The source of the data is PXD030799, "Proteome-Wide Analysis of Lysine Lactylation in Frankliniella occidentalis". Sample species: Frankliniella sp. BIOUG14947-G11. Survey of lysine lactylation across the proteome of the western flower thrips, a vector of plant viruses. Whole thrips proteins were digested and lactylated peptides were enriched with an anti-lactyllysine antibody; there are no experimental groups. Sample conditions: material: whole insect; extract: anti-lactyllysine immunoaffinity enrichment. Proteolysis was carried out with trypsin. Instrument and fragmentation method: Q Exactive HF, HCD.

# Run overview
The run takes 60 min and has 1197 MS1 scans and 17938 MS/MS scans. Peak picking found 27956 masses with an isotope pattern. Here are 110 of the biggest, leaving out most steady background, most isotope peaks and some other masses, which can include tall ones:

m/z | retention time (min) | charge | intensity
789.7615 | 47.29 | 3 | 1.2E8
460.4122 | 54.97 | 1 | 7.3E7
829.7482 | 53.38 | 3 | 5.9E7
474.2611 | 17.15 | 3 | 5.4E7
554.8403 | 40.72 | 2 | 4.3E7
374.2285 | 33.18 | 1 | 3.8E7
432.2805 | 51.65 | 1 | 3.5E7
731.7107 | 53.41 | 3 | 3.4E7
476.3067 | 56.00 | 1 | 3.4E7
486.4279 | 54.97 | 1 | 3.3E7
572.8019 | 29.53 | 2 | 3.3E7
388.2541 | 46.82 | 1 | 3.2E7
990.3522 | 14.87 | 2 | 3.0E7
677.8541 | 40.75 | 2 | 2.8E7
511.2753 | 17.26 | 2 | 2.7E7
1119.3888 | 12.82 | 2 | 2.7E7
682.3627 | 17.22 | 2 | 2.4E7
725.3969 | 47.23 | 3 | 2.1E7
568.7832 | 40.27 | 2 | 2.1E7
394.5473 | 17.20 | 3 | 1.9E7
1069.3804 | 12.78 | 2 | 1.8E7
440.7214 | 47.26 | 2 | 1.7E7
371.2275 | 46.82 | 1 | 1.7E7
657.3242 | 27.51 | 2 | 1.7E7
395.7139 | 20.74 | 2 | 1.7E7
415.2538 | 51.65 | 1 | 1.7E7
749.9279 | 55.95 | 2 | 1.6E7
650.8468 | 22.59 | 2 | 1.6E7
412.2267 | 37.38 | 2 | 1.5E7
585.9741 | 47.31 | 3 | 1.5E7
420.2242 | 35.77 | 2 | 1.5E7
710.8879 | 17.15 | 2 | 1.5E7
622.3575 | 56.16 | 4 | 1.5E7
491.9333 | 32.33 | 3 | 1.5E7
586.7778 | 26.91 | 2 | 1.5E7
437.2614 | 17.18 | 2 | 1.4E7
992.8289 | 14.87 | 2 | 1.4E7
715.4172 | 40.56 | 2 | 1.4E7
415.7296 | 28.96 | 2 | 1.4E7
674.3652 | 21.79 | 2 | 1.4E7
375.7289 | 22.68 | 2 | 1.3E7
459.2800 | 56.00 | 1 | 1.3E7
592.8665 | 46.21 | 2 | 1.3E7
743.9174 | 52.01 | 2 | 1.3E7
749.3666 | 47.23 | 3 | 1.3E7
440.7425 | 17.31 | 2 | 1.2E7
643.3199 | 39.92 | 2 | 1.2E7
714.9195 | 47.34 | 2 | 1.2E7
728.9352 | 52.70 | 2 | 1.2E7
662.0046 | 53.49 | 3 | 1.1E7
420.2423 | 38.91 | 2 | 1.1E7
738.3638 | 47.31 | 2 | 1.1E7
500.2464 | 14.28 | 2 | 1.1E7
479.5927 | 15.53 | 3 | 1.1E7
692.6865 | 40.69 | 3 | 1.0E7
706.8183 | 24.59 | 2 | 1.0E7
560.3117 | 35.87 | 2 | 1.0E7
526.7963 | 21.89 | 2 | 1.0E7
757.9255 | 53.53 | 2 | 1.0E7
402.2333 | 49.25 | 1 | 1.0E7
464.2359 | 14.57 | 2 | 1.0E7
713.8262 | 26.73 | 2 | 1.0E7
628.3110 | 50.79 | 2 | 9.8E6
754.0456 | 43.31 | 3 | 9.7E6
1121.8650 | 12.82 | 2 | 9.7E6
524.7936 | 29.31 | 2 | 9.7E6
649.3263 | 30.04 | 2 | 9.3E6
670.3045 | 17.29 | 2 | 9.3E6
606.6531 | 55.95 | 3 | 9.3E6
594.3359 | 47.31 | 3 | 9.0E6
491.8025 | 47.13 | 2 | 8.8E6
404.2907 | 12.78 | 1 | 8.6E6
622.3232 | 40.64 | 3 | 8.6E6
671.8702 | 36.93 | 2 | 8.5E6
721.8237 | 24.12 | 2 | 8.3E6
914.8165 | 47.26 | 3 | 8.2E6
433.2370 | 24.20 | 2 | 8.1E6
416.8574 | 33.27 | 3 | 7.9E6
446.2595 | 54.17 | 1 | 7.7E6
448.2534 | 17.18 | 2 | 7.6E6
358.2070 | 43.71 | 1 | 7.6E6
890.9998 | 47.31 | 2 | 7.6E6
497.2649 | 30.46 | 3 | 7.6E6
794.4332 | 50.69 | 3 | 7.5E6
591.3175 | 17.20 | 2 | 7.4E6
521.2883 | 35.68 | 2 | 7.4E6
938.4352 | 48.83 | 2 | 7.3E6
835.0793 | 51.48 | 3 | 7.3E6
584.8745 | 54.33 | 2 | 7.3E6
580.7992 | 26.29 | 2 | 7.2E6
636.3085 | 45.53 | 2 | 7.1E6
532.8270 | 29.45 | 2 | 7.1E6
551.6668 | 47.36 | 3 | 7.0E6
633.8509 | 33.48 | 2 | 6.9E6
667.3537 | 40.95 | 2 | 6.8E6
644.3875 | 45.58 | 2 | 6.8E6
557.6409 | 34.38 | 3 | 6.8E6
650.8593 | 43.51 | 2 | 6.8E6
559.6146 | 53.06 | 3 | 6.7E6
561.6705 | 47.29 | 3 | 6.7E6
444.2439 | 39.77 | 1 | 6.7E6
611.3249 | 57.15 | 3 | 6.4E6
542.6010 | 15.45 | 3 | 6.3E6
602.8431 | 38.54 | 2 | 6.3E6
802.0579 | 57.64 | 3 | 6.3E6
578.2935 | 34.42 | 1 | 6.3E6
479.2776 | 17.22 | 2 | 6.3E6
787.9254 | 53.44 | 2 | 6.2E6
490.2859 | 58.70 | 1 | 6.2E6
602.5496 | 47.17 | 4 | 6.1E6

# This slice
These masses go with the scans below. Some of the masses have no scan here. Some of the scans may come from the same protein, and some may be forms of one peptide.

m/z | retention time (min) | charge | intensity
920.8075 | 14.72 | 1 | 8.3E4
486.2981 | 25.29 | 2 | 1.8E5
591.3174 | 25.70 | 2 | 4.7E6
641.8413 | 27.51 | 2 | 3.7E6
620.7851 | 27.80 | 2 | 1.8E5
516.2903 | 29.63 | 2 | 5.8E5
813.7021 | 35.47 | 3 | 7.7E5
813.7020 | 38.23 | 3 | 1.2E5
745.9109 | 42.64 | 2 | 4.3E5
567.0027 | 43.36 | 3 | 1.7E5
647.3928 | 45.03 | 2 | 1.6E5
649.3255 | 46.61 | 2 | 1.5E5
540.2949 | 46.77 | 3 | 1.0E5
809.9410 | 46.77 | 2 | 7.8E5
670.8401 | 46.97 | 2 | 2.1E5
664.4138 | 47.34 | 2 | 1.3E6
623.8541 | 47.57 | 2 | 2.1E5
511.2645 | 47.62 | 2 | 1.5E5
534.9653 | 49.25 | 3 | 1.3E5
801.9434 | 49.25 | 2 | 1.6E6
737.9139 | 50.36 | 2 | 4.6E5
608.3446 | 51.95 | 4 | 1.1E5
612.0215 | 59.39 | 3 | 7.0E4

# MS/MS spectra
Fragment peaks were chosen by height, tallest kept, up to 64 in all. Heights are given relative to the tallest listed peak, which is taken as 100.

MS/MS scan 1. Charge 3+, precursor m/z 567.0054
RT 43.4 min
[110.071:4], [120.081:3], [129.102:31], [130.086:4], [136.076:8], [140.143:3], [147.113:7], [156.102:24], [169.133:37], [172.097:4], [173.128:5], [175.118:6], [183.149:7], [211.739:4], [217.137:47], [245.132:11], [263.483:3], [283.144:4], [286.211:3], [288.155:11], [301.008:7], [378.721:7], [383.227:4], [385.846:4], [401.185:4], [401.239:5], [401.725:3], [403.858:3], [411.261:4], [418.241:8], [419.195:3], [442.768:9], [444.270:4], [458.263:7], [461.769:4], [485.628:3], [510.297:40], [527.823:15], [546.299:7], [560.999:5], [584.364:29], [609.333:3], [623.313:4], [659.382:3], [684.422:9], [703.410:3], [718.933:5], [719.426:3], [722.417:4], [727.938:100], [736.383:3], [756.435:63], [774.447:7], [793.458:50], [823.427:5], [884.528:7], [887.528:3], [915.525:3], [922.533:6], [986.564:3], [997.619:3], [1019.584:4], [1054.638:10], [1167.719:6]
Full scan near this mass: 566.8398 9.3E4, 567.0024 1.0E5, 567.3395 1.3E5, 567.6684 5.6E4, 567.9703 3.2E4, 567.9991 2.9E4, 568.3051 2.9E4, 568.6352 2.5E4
Peptide matches:
#1 IMSK(+72.02)LGLKPIQGVSR (90%)
Peaks accounted for:
- y1, 175.118
- y4, 418.241
- y5, 546.299
- y6, 659.382
- y7, 756.435
- y7^2+, 378.721
- y8, 884.528
- y8^2+, 442.768
- y9, 997.619
- y10, 1054.638
- y10^2+, 527.823
- y11, 1167.719
- y11^2+, 584.364
- y12^2+, 684.422
- y13^2+, 727.938
- y13^3+, 485.628
- y14^2+, 793.458
- b2, 245.132
- b13^2+, 719.426
- y13-H2O^2+, 718.933
- a2, 217.137
- parent-H2O^3+, 560.999
- internal SK(+72.02), 288.155
- internal SK(+72.02)L-H2O, 383.227
- internal MSK(+72.02)-H2O, 401.185
- internal SK(+72.02)L, 401.239
- internal MSK(+72.02), 419.195
- internal SK(+72.02)LG, 458.263

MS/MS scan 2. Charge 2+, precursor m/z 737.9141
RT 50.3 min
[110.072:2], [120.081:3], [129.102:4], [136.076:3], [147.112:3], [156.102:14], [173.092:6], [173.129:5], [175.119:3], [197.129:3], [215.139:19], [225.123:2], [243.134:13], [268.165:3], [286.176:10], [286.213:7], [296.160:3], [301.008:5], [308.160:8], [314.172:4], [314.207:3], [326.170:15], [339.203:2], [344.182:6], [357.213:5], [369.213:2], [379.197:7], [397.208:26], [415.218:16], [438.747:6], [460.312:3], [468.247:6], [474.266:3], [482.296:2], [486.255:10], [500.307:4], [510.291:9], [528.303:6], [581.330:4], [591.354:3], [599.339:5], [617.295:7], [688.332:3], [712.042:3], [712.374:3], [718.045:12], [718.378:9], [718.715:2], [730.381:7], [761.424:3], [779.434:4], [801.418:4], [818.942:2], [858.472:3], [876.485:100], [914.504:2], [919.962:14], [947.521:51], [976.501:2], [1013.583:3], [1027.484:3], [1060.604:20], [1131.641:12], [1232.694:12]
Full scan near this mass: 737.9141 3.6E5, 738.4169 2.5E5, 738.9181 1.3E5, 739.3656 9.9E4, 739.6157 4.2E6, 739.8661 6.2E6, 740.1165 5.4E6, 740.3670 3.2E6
Peptide matches:
#1 EITALAPSTMK(+72.02)IK (85%)
Peaks accounted for:
- y1, 147.112
- y3, 460.312
- y4, 591.354
- y6, 779.434
- y7, 876.485
- y7^2+, 438.747
- y8, 947.521
- y8^2+, 474.266
- y9, 1060.604
- y10, 1131.641
- y11, 1232.694
- b2, 243.134
- b3, 344.182
- b4, 415.218
- b5, 528.303
- b6, 599.339
- y1-H2O, 129.102
- y6-H2O, 761.424
- y7-H2O, 858.472
- b2-H2O, 225.123
- b3-H2O, 326.170
- b4-H2O, 397.208
- b5-H2O, 510.291
- b6-H2O, 581.330
- a2, 215.139
- a5, 500.307
- internal TA, 173.092
- internal ITA-H2O, 268.165
- internal ITA, 286.176
- internal K(+72.02)I-CO, 286.213
- internal K(+72.02)I, 314.207
- internal TALA, 357.213
- internal LAPS, 369.213
- internal PSTMK(+72.02), 617.295
- internal PSTMK(+72.02)I, 730.381

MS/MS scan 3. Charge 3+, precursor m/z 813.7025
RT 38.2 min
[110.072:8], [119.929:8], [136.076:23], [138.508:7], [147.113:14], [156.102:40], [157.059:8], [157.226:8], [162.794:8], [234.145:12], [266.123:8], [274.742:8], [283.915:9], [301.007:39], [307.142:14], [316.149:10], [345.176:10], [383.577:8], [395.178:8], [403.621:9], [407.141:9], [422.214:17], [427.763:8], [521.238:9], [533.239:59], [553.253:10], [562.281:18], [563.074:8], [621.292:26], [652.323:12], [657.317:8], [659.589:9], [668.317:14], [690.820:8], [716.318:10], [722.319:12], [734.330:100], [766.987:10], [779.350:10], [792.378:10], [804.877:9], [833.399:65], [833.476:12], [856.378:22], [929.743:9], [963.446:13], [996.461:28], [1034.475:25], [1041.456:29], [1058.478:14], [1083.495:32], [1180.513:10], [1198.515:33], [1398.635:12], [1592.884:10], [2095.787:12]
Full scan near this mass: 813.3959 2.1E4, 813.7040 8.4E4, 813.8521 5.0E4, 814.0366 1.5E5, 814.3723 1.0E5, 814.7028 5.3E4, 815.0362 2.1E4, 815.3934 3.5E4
Peptide matches:
#1 HQGVMVGM(+15.99)GQK(+72.02)DSYVGDEAQSK (85%)
#2 HQGVM(+15.99)VGMGQK(+72.02)DSYVGDEAQSK (5%)
Peaks accounted for, assuming the first:
- y1, 147.113
- y2, 234.145
- y5, 562.281
- y7, 734.330
- y8, 833.399
- y9, 996.461
- y10, 1083.495
- y11, 1198.515
- y12, 1398.635
- b2, 266.123
- b4, 422.214
- b5, 553.253
- b6, 652.323
- b8, 856.378
- b10, 1041.456
- b10^2+, 521.238
- b11^2+, 621.292
- b13^2+, 722.319
- y3-NH3, 345.176
- y7-H2O, 716.318
- y10-H2O^2+, 533.239
- y11-H2O, 1180.513
- y12-H2O^2+, 690.820
- b8-CH4SO, 792.378
- internal K(+72.02)D, 316.149
- H immonium, 110.072
- Y immonium, 136.076

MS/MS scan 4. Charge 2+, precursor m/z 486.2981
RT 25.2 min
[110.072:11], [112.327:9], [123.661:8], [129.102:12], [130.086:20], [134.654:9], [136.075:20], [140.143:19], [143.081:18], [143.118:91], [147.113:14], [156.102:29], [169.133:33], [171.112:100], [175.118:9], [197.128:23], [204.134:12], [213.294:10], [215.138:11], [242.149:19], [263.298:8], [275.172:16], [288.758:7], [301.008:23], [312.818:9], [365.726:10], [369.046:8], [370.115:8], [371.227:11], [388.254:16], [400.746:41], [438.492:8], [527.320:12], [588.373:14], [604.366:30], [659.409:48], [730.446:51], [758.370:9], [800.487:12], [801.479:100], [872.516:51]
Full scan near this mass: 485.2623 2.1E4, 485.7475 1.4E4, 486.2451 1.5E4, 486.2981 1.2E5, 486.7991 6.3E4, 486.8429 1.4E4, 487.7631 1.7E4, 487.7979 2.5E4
Peptide matches:
#1 VAAAAK(+72.02)LAGK (90%)
Peaks accounted for:
- y1, 147.113
- y2, 204.134
- y3, 275.172
- y4, 388.254
- y5, 588.373
- y6, 659.409
- y7, 730.446
- y7^2+, 365.726
- y8, 801.479
- y9, 872.516
- b2, 171.112
- b3, 242.149
- y1-H2O, 129.102
- y1-NH3, 130.086
- y4-NH3, 371.227
- a2, 143.118
- internal AA, 143.081

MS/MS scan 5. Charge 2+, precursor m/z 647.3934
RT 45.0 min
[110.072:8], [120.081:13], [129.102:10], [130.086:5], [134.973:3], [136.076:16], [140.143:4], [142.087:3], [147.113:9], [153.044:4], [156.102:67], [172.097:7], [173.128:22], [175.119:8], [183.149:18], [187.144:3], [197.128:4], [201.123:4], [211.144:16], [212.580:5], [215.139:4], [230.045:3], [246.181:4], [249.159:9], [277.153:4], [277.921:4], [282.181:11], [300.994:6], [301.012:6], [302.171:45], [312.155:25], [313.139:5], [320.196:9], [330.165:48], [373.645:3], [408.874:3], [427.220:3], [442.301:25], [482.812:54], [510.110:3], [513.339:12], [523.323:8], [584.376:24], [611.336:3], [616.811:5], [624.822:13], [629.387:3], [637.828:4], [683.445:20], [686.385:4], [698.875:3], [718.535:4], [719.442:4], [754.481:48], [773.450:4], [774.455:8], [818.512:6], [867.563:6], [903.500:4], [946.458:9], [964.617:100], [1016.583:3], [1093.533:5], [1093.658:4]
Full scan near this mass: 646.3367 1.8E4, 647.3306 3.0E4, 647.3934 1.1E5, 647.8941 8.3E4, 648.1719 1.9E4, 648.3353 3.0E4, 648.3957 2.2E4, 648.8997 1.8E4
Peptide matches:
#1 K(+72.02)EPLAVAAPVVK (90%)
Peaks accounted for:
- y1, 147.113
- y2, 246.181
- y4, 442.301
- y5, 513.339
- y6, 584.376
- y7, 683.445
- y8, 754.481
- y9, 867.563
- y10, 964.617
- y10^2+, 482.812
- y11, 1093.658
- b2, 330.165
- b3, 427.220
- b5, 611.336
- y1-H2O, 129.102
- y1-NH3, 130.086
- b2-H2O, 312.155
- b2-NH3, 313.139
- a1, 173.128
- a2, 302.171
- internal PL-CO, 183.149
- internal PV, 197.128
- internal PL, 211.144
- internal PLA, 282.181
- internal PLAVAA, 523.323

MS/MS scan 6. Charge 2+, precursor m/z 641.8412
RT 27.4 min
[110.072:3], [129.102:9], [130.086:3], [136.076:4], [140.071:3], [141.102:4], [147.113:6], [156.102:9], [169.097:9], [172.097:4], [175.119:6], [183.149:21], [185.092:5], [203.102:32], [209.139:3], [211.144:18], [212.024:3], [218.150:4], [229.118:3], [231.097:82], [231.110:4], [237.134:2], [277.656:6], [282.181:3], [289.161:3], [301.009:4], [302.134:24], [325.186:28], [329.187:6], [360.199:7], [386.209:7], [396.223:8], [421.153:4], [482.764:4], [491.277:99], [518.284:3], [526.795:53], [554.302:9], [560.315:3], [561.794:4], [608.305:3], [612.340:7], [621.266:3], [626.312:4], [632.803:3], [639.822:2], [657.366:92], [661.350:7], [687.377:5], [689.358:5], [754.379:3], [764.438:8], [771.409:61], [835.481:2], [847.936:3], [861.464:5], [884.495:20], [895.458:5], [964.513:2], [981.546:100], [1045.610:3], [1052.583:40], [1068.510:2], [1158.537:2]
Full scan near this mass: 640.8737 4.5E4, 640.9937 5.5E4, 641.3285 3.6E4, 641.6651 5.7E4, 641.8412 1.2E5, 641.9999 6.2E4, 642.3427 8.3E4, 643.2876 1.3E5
Peptide matches:
#1 TEAPLNPK(+72.02)ANR (90%)
Peaks accounted for:
- y1, 175.119
- y2, 289.161
- y3, 360.199
- y4, 560.315
- y5, 657.366
- y5^2+, 329.187
- y6, 771.409
- y6^2+, 386.209
- y7, 884.495
- y8, 981.546
- y8^2+, 491.277
- y9, 1052.583
- y9^2+, 526.795
- b2, 231.097
- b3, 302.134
- b6, 626.312
- y6-NH3, 754.379
- y8-NH3, 964.513
- y8-NH3^2+, 482.764
- y9-NH3^2+, 518.284
- b6-H2O, 608.305
- a2, 203.102
- internal AP-CO, 141.102
- internal AP, 169.097
- internal PL-CO, 183.149
- internal PL, 211.144
- internal APL, 282.181
- internal PLN, 325.186
- internal APLN, 396.223

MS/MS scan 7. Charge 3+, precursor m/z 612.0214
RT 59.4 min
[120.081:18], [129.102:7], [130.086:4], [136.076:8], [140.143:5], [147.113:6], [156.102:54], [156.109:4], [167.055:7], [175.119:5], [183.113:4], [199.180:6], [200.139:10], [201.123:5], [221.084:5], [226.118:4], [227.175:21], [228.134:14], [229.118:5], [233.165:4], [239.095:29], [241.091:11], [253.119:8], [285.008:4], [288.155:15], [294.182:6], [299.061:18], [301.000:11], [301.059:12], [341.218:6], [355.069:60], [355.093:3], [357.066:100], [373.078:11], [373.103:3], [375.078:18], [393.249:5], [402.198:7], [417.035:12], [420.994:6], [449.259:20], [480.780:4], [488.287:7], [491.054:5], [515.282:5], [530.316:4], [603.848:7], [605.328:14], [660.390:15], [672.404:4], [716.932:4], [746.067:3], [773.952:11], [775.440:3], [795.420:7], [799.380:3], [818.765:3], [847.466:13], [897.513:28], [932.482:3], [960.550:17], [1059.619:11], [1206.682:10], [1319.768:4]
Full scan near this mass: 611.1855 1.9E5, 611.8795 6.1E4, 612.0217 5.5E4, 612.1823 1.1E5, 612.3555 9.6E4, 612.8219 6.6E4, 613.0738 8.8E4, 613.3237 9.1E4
Peptide matches:
#1 SK(+72.02)NILFVINKPDVFK (90%)
Peaks accounted for:
- y1, 147.113
- y2, 294.182
- y3, 393.249
- y5, 605.328
- y7, 847.466
- y8, 960.550
- y8^2+, 480.780
- y9, 1059.619
- y9^2+, 530.316
- y10, 1206.682
- y10^2+, 603.848
- y11, 1319.768
- y11^2+, 660.390
- y12^2+, 716.932
- y13^2+, 773.952
- b2, 288.155
- b3, 402.198
- b4, 515.282
- b6, 775.440
- y1-H2O, 129.102
- y1-NH3, 130.086
- internal NIL, 341.218
- internal NILF, 488.287
- F immonium, 120.081

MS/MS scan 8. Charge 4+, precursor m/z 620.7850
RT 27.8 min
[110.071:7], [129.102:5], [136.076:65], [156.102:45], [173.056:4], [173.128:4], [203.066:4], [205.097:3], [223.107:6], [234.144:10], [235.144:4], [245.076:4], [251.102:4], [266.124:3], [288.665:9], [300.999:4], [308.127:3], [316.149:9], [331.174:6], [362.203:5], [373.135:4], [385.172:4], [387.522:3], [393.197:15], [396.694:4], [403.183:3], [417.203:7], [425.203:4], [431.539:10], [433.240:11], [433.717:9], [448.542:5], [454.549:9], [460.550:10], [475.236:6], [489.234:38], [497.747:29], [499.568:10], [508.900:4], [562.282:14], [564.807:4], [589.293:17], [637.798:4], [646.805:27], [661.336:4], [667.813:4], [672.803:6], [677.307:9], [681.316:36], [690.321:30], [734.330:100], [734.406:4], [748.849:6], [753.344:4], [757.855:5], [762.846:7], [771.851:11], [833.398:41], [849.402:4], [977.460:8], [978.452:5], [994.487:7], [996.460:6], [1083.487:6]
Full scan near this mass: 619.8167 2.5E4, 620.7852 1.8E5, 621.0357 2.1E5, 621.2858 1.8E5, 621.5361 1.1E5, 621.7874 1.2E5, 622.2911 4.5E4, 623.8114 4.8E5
Peptide matches:
#1 YQGIM(+15.99)VGMGQK(+72.02)DSYVGDEAQSK selected as M+1 (30%)
#2 YQGIMVGM(+15.99)GQK(+72.02)DSYVGDEAQSK selected as M+1 (10%)
Peaks accounted for, assuming the first:
- y2, 234.144
- y3, 362.203
- y4, 433.240
- y5, 562.282
- y6, 677.307
- y7, 734.330
- y8, 833.398
- y8^2+, 417.203
- y9, 996.460
- y10, 1083.487
- y1-H2O, 129.102
- y9-H2O, 978.452
- b6-H2O, 690.321
- internal GD, 173.056
- internal DS, 203.066
- internal SY-CO, 223.107
- internal DE, 245.076
- internal SY, 251.102
- internal K(+72.02)D, 316.149
- internal GDEA, 373.135
- internal K(+72.02)DS-H2O, 385.172
- internal K(+72.02)DS, 403.183
- Y immonium, 136.076

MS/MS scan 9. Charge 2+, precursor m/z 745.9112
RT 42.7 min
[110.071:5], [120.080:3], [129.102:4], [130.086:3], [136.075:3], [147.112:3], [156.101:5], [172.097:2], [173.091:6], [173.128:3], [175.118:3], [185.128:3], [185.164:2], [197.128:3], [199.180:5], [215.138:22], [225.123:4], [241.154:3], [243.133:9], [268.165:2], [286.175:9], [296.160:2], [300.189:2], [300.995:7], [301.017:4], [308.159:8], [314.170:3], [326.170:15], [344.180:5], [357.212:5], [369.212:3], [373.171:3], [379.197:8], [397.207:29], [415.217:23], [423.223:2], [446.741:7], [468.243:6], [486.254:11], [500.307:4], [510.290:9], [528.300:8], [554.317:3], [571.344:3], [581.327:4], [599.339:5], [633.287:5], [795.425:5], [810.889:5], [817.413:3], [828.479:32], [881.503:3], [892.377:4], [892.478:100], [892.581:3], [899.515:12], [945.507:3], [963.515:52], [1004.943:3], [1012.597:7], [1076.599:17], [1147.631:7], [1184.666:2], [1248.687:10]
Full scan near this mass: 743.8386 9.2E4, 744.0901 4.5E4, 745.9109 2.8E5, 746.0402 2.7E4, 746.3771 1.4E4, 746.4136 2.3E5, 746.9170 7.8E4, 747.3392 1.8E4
Relative to scan 2, the neutral mass is about 15.99 Da heavier. Shared peaks include scan 2's b2, b3, b4, b5, b6 and y1. Moved by the same mass, divided by the ion's charge: that scan's y6 to 795.425, y7 to 892.478, y7^2+ to 446.741, y8 to 963.515, y9 to 1076.599.
Peptide matches:
#1 EITALAPSTM(+15.99)K(+72.02)IK (90%)
Peaks accounted for:
- y1, 147.112
- y6, 795.425
- y7, 892.478
- y7^2+, 446.741
- y8, 963.515
- y9, 1076.599
- y10, 1147.631
- y11, 1248.687
- b2, 243.133
- b3, 344.180
- b4, 415.217
- b5, 528.300
- b6, 599.339
- y1-H2O, 129.102
- y1-NH3, 130.086
- y7-CH4SO, 828.479
- y8-CH4SO, 899.515
- y8-H2O, 945.507
- y9-CH4SO, 1012.597
- b2-H2O, 225.123
- b3-H2O, 326.170
- b4-H2O, 397.207
- b5-H2O, 510.290
- b6-H2O, 581.327
- a2, 215.138
- a5, 500.307
- a6, 571.344
- internal TA, 173.091
- internal AL, 185.128
- internal ITA-H2O, 268.165
- internal ITA, 286.175
- internal TALA, 357.212
- internal LAPS, 369.212
- internal PSTM(+15.99)K(+72.02), 633.287

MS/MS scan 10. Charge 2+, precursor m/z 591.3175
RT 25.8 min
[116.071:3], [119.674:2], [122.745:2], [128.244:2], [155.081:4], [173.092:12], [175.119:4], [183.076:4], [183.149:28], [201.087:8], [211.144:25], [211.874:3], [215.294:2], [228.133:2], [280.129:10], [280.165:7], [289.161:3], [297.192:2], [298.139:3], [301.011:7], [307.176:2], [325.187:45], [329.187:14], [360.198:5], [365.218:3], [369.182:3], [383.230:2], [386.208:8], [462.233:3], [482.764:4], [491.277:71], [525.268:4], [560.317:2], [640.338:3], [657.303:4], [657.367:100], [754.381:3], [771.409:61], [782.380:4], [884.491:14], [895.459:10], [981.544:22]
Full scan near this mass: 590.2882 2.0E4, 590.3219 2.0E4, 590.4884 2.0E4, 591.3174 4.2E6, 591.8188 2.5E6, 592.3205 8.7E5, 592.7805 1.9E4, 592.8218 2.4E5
Compared with scan 6, this peptide measures about 101.05 Da lighter. The peaks in common include that scan's y4, y5, y5^2+, y6, y6^2+, y7, y8 and y8^2+. Shifted by that mass: that scan's b3 to 201.087 (b2 here), b6 to 525.268 (b5 here).
Peptide matches:
#1 EAPLNPK(+72.02)ANR (90%)
Peaks accounted for:
- y1, 175.119
- y2, 289.161
- y3, 360.198
- y4, 560.317
- y5, 657.367
- y5^2+, 329.187
- y6, 771.409
- y6^2+, 386.208
- y7, 884.491
- y8, 981.544
- y8^2+, 491.277
- b2, 201.087
- b3, 298.139
- b5, 525.268
- y5-NH3, 640.338
- y6-NH3, 754.381
- y8-NH3^2+, 482.764
- b2-H2O, 183.076
- b3-H2O, 280.129
- a2, 173.092
- internal PL-CO, 183.149
- internal PL, 211.144
- internal LN, 228.133
- internal PLN, 325.187

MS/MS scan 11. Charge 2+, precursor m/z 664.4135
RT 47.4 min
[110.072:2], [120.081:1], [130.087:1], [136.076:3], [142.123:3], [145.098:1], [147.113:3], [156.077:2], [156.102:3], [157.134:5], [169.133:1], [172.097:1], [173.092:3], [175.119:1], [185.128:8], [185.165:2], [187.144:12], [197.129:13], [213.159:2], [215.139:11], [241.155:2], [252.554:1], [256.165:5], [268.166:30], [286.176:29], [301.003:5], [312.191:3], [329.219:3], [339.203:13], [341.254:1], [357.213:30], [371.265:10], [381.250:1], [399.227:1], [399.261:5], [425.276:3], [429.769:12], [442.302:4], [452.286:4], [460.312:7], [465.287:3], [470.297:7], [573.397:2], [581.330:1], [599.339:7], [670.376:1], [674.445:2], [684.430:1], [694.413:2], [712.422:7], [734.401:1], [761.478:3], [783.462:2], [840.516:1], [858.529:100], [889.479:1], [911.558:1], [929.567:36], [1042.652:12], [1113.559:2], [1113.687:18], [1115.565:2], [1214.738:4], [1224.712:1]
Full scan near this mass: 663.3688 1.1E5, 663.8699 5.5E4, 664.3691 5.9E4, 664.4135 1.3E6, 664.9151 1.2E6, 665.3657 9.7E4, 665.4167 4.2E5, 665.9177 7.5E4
Peptide matches:
#1 ITALAPSTIK(+72.02)IK (90%)
Peaks accounted for:
- y1, 147.113
- y3, 460.312
- y4, 573.397
- y5, 674.445
- y6, 761.478
- y7, 858.529
- y7^2+, 429.769
- y8, 929.567
- y8^2+, 465.287
- y9, 1042.652
- y10, 1113.687
- y11, 1214.738
- b2, 215.139
- b3, 286.176
- b4, 399.261
- b5, 470.297
- y1-NH3, 130.087
- y3-H2O, 442.302
- y7-H2O, 840.516
- y8-H2O, 911.558
- b2-H2O, 197.129
- b3-H2O, 268.166
- b4-H2O, 381.250
- b5-H2O, 452.286
- a2, 187.144
- a4, 371.265
- internal TA-CO, 145.098
- internal AL-CO, 157.134
- internal TA, 173.092
- internal AL, 185.128
- internal ALA, 256.165
- internal TALA, 357.213
- internal PSTI, 399.227
- internal PSTIK(+72.02), 599.339
- internal PSTIK(+72.02)I, 712.422

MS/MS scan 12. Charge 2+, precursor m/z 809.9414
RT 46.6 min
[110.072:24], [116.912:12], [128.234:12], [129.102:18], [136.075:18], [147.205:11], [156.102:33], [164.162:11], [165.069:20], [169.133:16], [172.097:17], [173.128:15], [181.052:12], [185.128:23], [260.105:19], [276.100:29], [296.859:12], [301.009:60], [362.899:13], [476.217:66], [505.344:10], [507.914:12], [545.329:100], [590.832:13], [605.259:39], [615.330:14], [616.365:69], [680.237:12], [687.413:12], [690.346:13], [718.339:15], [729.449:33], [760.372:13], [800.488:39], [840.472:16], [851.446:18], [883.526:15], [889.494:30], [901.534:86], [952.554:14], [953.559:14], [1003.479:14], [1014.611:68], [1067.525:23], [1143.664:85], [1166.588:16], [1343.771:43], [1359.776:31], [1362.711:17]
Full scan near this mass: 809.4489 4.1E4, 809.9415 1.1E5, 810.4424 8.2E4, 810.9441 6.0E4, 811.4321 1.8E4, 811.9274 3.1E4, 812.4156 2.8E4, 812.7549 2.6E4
Peptide matches:
#1 M(+15.99)QK(+72.02)EITALAPSTIK (90%)
Peaks accounted for:
- y5, 545.329
- y6, 616.365
- y7, 729.449
- y8, 800.488
- y9, 901.534
- y10, 1014.611
- y11, 1143.664
- y12, 1343.771
- b2, 276.100
- b3, 476.217
- b4, 605.259
- b5, 718.339
- y1-H2O, 129.102
- y9-H2O, 883.526
- a5, 690.346
- internal AL, 185.128

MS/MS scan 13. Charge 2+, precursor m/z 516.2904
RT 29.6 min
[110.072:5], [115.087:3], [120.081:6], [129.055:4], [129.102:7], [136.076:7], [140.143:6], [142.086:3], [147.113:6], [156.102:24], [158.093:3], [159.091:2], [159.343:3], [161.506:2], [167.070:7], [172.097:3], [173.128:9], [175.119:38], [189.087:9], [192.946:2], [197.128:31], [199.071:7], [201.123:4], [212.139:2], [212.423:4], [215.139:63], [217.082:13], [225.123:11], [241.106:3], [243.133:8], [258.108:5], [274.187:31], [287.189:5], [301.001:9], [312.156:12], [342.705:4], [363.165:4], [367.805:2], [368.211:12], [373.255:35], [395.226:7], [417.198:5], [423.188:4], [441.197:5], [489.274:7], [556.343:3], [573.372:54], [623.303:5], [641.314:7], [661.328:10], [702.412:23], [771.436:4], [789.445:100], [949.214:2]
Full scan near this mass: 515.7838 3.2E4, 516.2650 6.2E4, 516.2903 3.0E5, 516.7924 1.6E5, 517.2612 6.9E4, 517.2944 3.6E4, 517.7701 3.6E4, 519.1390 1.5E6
Peptide matches:
#1 ELSEK(+72.02)VVR (90%)
Peaks accounted for:
- y1, 175.119
- y2, 274.187
- y3, 373.255
- y4, 573.372
- y4^2+, 287.189
- y5, 702.412
- y6, 789.445
- y6^2+, 395.226
- b2, 243.133
- y1-NH3, 158.093
- y4-NH3, 556.343
- y5-H2O^2+, 342.705
- y6-H2O, 771.436
- b2-H2O, 225.123
- b3-H2O, 312.156
- b4-H2O, 441.197
- b5-H2O, 641.314
- a2, 215.139
- internal LS-CO, 173.128
- internal SE-CO, 189.087
- internal SE-H2O, 199.071
- internal LS, 201.123
- internal SE, 217.082
- internal SEK(+72.02), 417.198

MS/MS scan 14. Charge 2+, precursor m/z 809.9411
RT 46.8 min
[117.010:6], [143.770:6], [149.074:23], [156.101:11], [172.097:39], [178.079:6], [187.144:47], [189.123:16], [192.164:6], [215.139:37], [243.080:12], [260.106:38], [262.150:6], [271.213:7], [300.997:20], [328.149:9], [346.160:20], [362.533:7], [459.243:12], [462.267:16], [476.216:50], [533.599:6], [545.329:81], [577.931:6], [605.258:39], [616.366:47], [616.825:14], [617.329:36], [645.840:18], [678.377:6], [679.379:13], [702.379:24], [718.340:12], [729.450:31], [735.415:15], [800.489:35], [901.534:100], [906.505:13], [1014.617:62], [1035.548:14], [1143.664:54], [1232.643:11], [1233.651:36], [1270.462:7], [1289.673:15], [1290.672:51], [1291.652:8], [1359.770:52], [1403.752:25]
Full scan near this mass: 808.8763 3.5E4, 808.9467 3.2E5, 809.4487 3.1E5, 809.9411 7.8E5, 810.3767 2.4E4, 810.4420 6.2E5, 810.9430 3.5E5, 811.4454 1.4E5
Same precursor as scan 12 and at about the same time. Recurring here: that scan's b5, y5, y6, y7, y8, y9, y10 and y11.
Peptide matches:
#1 M(+15.99)QK(+72.02)EITALAPSTIK (90%)
Peaks accounted for:
- y5, 545.329
- y6, 616.366
- y7, 729.450
- y8, 800.489
- y9, 901.534
- y10, 1014.617
- y11, 1143.664
- b3, 476.216
- b4, 605.258
- b5, 718.340
- internal IT-CO, 187.144
- internal IT, 215.139

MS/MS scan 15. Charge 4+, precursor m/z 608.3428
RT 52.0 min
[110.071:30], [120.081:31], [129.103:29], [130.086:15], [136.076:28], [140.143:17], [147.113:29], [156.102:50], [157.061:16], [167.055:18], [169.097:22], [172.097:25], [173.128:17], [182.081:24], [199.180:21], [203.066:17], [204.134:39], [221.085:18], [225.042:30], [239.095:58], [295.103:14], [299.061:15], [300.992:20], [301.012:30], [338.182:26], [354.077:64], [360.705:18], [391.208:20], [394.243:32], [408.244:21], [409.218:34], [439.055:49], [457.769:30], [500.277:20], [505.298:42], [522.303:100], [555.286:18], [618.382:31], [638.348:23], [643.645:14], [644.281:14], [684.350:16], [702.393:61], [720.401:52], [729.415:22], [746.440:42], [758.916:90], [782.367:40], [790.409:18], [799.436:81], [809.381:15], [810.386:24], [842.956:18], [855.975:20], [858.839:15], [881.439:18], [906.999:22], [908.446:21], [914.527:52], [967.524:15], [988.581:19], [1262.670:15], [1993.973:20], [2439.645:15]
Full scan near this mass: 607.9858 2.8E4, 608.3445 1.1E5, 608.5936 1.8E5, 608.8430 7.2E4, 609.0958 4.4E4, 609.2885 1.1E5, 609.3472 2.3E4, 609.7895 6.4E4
Peptide matches:
#1 HK(+72.02)ALPTLGFTHLQPAQLTTVGK (90%)
Peaks accounted for:
- y1, 147.113
- y2, 204.134
- y5, 505.298
- y6, 618.382
- y7, 746.440
- y9, 914.527
- y9^2+, 457.769
- y15^2+, 799.436
- y16^2+, 855.975
- b2, 338.182
- b3, 409.218
- b4, 522.303
- b6, 720.401
- b6^2+, 360.705
- b11^2+, 638.348
- b13^2+, 758.916
- b15^2+, 842.956
- b16^2+, 906.999
- y1-H2O, 129.103
- y1-NH3, 130.086
- y7-NH3, 729.415
- b3-H2O, 391.208
- b6-H2O, 702.393
- b7-H2O^2+, 408.244
- internal PA, 169.097
- H immonium, 110.071
- F immonium, 120.081

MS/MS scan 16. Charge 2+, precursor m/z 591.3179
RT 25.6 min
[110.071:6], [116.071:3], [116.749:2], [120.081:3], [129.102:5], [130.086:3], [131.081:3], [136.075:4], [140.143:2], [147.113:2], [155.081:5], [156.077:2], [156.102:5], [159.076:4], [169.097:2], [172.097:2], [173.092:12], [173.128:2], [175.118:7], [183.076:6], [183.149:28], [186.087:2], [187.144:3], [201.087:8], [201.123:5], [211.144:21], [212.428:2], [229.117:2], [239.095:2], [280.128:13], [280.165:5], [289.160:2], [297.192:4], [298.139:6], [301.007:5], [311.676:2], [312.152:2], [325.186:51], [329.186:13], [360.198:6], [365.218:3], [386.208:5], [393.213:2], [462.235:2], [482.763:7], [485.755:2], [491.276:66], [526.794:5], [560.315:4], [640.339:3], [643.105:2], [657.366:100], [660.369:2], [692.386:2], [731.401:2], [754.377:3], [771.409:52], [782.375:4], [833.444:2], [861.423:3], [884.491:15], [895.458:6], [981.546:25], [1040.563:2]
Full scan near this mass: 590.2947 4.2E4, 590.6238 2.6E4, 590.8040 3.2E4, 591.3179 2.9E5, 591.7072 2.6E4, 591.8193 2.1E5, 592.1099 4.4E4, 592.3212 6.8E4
The same precursor as scan 10 and at about the same time. Shared peaks include that scan's y4, y5, y5^2+, y6, y6^2+, y7, y8 and y8^2+.
Peptide matches:
#1 EAPLNPK(+72.02)ANR (90%)
Peaks accounted for:
- y1, 175.118
- y2, 289.160
- y3, 360.198
- y4, 560.315
- y5, 657.366
- y5^2+, 329.186
- y6, 771.409
- y6^2+, 386.208
- y7, 884.491
- y8, 981.546
- y8^2+, 491.276
- y9^2+, 526.794
- b2, 201.087
- b3, 298.139
- y5-NH3, 640.339
- y6-NH3, 754.377
- y8-NH3^2+, 482.763
- b2-H2O, 183.076
- b3-H2O, 280.128
- b4-H2O, 393.213
- a2, 173.092
- internal AP, 169.097
- internal PL-CO, 183.149
- internal AN, 186.087
- internal PL, 211.144
- internal PLN, 325.186

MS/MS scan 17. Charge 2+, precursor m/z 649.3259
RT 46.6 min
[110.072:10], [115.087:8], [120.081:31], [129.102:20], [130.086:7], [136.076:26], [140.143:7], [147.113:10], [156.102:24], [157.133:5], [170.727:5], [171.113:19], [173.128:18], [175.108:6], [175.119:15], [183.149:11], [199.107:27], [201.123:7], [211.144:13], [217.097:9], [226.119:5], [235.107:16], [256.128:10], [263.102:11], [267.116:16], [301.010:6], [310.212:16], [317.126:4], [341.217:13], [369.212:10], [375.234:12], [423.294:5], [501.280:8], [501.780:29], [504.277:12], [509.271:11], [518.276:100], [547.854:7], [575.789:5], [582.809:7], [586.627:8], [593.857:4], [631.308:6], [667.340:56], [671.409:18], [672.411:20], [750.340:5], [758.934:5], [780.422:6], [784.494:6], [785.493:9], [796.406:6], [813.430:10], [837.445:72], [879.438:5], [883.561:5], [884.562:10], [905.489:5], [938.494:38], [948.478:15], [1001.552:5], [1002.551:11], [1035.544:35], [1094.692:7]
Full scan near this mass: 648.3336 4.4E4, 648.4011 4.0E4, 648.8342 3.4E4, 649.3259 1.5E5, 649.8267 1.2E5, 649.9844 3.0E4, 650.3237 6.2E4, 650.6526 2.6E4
Peptide matches:
#1 FDPTGIYEK(+72.02)R (90%)
Peaks accounted for:
- y1, 175.119
- y2, 375.234
- y3, 504.277
- y4, 667.340
- y5, 780.422
- y6, 837.445
- y7, 938.494
- y8, 1035.544
- y8^2+, 518.276
- y9^2+, 575.789
- b2, 263.102
- b6, 631.308
- y8-H2O^2+, 509.271
- a2, 235.107
- internal GI, 171.113
- internal PT, 199.107
- internal PTG, 256.128
- internal PTGI, 369.212
- F immonium, 120.081
- Y immonium, 136.076

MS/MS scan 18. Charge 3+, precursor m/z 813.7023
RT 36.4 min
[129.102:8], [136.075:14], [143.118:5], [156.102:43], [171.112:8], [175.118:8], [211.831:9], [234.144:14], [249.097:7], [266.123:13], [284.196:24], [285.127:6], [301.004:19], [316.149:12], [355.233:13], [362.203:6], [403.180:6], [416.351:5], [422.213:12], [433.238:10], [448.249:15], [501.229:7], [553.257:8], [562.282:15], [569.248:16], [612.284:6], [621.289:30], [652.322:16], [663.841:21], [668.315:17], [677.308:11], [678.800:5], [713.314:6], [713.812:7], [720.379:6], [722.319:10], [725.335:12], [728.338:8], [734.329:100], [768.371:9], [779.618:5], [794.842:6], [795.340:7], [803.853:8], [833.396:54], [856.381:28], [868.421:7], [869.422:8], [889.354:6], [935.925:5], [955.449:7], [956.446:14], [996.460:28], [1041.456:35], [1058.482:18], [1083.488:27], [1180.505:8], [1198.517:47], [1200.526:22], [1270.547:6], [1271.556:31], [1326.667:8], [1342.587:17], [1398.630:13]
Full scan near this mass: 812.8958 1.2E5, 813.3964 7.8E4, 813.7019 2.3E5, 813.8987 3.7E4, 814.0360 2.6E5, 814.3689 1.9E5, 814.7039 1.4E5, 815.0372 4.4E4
The same precursor as scan 3, but 2 min earlier. A modification may sit on another residue here, which would move the fragments between the two sites. Shared peaks include scan 3's y2, y5, y7, y8, y9, y10, y11 and y12.
Peptide matches:
#1 HQGVM(+15.99)VGMGQK(+72.02)DSYVGDEAQSK (90%)
Peaks accounted for:
- y2, 234.144
- y3, 362.203
- y4, 433.238
- y5, 562.282
- y6, 677.308
- y7, 734.329
- y8, 833.396
- y9, 996.460
- y10, 1083.488
- y11, 1198.517
- y12, 1398.630
- y17^2+, 935.925
- b2, 266.123
- b4, 422.213
- b5, 569.248
- b5^2+, 285.127
- b6, 668.315
- b7, 725.335
- b8, 856.381
- b10, 1041.456
- b11^2+, 621.289
- b12^2+, 678.800
- b13^2+, 722.319
- b14^2+, 803.853
- y1-H2O, 129.102
- y11-H2O, 1180.505
- b2-NH3, 249.097
- b11-H2O^2+, 612.284
- b13-H2O^2+, 713.314
- b13-NH3^2+, 713.812
- b14-H2O^2+, 794.842
- b14-NH3^2+, 795.340
- internal K(+72.02)D, 316.149
- internal K(+72.02)DS, 403.180
- internal GQK(+72.02)D, 501.229
- Y immonium, 136.075

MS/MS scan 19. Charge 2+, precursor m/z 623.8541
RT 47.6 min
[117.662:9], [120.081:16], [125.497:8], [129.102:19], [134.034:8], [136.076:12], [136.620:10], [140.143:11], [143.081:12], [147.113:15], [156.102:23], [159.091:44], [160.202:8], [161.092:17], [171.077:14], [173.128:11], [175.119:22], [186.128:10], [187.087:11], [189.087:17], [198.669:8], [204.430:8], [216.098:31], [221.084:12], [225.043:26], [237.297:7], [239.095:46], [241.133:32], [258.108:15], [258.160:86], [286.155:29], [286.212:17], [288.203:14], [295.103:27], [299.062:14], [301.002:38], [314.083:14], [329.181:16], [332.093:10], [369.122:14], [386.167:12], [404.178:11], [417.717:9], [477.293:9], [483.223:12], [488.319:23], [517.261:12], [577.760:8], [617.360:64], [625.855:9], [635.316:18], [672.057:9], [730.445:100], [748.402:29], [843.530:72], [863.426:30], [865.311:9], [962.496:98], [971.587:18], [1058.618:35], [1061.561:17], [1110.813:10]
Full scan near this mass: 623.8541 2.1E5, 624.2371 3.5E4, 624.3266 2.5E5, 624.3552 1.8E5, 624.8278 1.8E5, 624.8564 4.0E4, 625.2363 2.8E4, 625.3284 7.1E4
Peptide matches:
#1 STSQLLEK(+72.02)LR (90%)
Peaks accounted for:
- y1, 175.119
- y2, 288.203
- y3, 488.319
- y4, 617.360
- y5, 730.445
- y6, 843.530
- y7, 971.587
- y8, 1058.618
- b2, 189.087
- b4, 404.178
- b5, 517.261
- y7-H2O^2+, 477.293
- b2-H2O, 171.077
- b3-H2O, 258.108
- b4-H2O, 386.167
- a2, 161.092
- internal SQL, 329.181

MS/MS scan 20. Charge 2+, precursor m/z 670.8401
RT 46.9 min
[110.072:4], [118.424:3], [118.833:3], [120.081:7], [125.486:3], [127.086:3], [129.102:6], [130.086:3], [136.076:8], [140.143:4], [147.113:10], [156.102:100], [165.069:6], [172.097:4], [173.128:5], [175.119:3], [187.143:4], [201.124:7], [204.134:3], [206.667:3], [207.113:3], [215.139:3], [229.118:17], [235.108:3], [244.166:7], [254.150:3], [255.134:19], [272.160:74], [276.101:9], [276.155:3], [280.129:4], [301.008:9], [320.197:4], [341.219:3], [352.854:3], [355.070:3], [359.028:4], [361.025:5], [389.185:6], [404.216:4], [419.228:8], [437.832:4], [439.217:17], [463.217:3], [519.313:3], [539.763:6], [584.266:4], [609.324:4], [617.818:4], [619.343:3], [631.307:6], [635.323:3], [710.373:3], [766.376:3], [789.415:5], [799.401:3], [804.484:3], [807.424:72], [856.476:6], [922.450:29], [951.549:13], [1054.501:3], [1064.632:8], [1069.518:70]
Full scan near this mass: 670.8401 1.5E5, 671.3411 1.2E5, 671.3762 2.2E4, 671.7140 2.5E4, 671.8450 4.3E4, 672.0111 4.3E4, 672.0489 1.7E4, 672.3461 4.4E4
Peptide matches:
#1 AK(+72.02)FDPTGIYEK (90%)
Peaks accounted for:
- y1, 147.113
- y2, 276.155
- y3, 439.217
- y5, 609.324
- y6, 710.373
- y7, 807.424
- y7^2+, 404.216
- y8, 922.450
- y9, 1069.518
- y10^2+, 635.323
- b2, 272.160
- b3, 419.228
- b5, 631.307
- y1-H2O, 129.102
- y1-NH3, 130.086
- y7-H2O, 789.415
- b2-H2O, 254.150
- b2-NH3, 255.134
- a2, 244.166
- internal K(+72.02)FD, 463.217
- F immonium, 120.081
- Y immonium, 136.076

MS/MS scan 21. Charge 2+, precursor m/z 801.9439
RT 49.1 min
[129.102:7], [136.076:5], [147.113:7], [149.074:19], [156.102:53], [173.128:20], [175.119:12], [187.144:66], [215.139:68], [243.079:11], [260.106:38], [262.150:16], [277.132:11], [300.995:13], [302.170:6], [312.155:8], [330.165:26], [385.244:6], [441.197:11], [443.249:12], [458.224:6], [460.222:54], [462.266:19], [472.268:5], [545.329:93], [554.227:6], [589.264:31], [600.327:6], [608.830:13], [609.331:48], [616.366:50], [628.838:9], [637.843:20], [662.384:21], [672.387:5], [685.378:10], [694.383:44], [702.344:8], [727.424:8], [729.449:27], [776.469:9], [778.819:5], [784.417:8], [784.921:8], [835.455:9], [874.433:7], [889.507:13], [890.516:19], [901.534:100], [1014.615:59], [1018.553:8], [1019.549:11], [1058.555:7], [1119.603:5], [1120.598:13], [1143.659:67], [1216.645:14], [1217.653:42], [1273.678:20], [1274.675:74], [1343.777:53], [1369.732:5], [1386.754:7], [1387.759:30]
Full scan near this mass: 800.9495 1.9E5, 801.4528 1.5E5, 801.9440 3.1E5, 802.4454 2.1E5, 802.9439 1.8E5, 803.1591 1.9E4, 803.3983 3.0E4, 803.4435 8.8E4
Compared with scan 14, this peptide measures about 15.99 Da lighter. Recurring here: scan 14's y5, y6, y7, y9, y10 and y11. Shifted by that mass: scan 14's b3 to 460.222, b4 to 589.264, b5 to 702.344.
Peptide matches:
#1 MQK(+72.02)EITALAPSTIK (90%)
Peaks accounted for:
- y1, 147.113
- y5, 545.329
- y6, 616.366
- y7, 729.449
- y9, 901.534
- y10, 1014.615
- y11, 1143.659
- y12, 1343.777
- y12^2+, 672.387
- b2, 260.106
- b3, 460.222
- b4, 589.264
- b5, 702.344
- b7, 874.433
- b9, 1058.555
- y1-H2O, 129.102
- b2-NH3, 243.079
- internal IT-CO, 187.144
- internal IT, 215.139
- internal STI, 302.170
- internal K(+72.02)E-H2O, 312.155
- internal K(+72.02)E, 330.165
- internal K(+72.02)EI, 443.249
- internal QK(+72.02)E, 458.224

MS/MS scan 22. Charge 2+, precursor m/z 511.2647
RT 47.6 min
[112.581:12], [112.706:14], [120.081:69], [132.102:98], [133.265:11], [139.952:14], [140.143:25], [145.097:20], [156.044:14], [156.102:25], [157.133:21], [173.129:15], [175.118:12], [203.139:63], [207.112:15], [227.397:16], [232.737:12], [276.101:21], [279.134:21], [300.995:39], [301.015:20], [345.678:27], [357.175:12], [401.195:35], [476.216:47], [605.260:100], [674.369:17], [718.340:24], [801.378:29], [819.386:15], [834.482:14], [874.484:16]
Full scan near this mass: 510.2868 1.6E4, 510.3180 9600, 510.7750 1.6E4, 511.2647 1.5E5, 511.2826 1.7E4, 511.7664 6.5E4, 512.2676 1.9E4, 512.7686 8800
Compared with scan 14, this peptide measures about 597.35 Da lighter. The peaks in common include scan 14's b3, b4 and b5. Shifted by that mass: that scan's y7 to 132.102 (y1 here), y8 to 203.139 (y2 here).
Peptide matches:
#1 M(+15.99)QK(+72.02)EITAL (90%)
Peaks accounted for:
- y1, 132.102
- y2, 203.139
- y7, 874.484
- b2, 276.101
- b3, 476.216
- b4, 605.260
- b5, 718.340
- b6, 819.386
- b6-H2O, 801.378
- b6-H2O^2+, 401.195

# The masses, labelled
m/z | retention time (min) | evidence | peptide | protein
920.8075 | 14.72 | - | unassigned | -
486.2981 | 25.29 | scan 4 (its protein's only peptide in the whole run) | VAAAAK(+72.02)LAGK | Mitochondrial glutamate carrier 2 (A0A6J1T766) (rests on one peptide)
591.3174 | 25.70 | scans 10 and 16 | EAPLNPK(+72.02)ANR | Actin, muscle (A0AAE1HM91)
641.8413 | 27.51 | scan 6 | TEAPLNPK(+72.02)ANR | Actin, muscle (A0AAE1HM91)
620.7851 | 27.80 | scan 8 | YQGIM(+15.99)VGMGQK(+72.02)DSYVGDEAQSK selected as M+1 (only a guess) | a variant or close relative of Actin, muscle (A0AAE1HM91), if the peptide is right
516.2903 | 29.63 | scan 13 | ELSEK(+72.02)VVR | Ejaculatory bulb-specific protein 3 (A0A6J1SFU6)
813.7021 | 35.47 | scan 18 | HQGVM(+15.99)VGMGQK(+72.02)DSYVGDEAQSK | Actin, muscle (A0AAE1HM91)
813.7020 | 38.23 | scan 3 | HQGVMVGM(+15.99)GQK(+72.02)DSYVGDEAQSK (site uncertain) | Actin, muscle (A0AAE1HM91)
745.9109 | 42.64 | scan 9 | EITALAPSTM(+15.99)K(+72.02)IK | a variant or close relative of Actin, muscle (A0AAE1HM91)
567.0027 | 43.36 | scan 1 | IMSK(+72.02)LGLKPIQGVSR | Nascent polypeptide-associated complex subunit alpha (A0A9C6U7R3)
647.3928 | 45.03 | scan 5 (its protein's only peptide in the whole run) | K(+72.02)EPLAVAAPVVK | Larval cuticle protein A3A-like (A0A9C6TT71) (rests on one peptide)
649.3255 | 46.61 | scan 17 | FDPTGIYEK(+72.02)R | Ejaculatory bulb-specific protein 3 (A0A6J1SFU6)
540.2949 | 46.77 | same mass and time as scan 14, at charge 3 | M(+15.99)QK(+72.02)EITALAPSTIK | Actin, muscle (A0AAE1HM91)
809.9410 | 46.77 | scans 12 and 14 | M(+15.99)QK(+72.02)EITALAPSTIK | Actin, muscle (A0AAE1HM91)
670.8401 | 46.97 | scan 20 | AK(+72.02)FDPTGIYEK | Ejaculatory bulb-specific protein 3 (A0A6J1SFU6)
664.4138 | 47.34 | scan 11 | ITALAPSTIK(+72.02)IK | Actin, muscle (A0AAE1HM91)
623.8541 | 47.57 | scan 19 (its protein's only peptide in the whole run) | STSQLLEK(+72.02)LR | Xaa-Pro aminopeptidase 1 (A0A6J1TKN6) (rests on one peptide)
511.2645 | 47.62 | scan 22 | M(+15.99)QK(+72.02)EITAL | Actin, muscle (A0AAE1HM91)
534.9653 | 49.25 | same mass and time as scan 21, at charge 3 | MQK(+72.02)EITALAPSTIK | Actin, muscle (A0AAE1HM91)
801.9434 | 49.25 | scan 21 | MQK(+72.02)EITALAPSTIK | Actin, muscle (A0AAE1HM91)
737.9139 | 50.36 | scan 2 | EITALAPSTMK(+72.02)IK | a variant or close relative of Actin, muscle (A0AAE1HM91)
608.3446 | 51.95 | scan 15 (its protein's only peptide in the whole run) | HK(+72.02)ALPTLGFTHLQPAQLTTVGK | Adenylosuccinate lyase (A0A6J1TLE0) (rests on one peptide)
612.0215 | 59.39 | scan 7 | SK(+72.02)NILFVINKPDVFK | Nascent polypeptide-associated complex subunit alpha (A0A9C6U7R3)

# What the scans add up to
- Scans 1 and 7: 2 peptides of Nascent polypeptide-associated complex subunit alpha (LOC113204225, A0A9C6U7R3, Frankliniella occidentalis). These scans cover residues 109-123 and 129-143 of its 247 residues.
- Scans 2, 3, 6, 9, 10, 11, 12, 14, 16, 18, 21 and 22: 7 peptides of Actin, muscle (KUF71_002213, A0AAE1HM91, Frankliniella fusca) or of its close relatives. Scan 8 may belong here too.
- Scans 13, 17 and 20: 3 peptides of Ejaculatory bulb-specific protein 3 (LOC113207285, A0A6J1SFU6, Frankliniella occidentalis). These scans cover residues 89-96 and 111-122 of its 134 residues.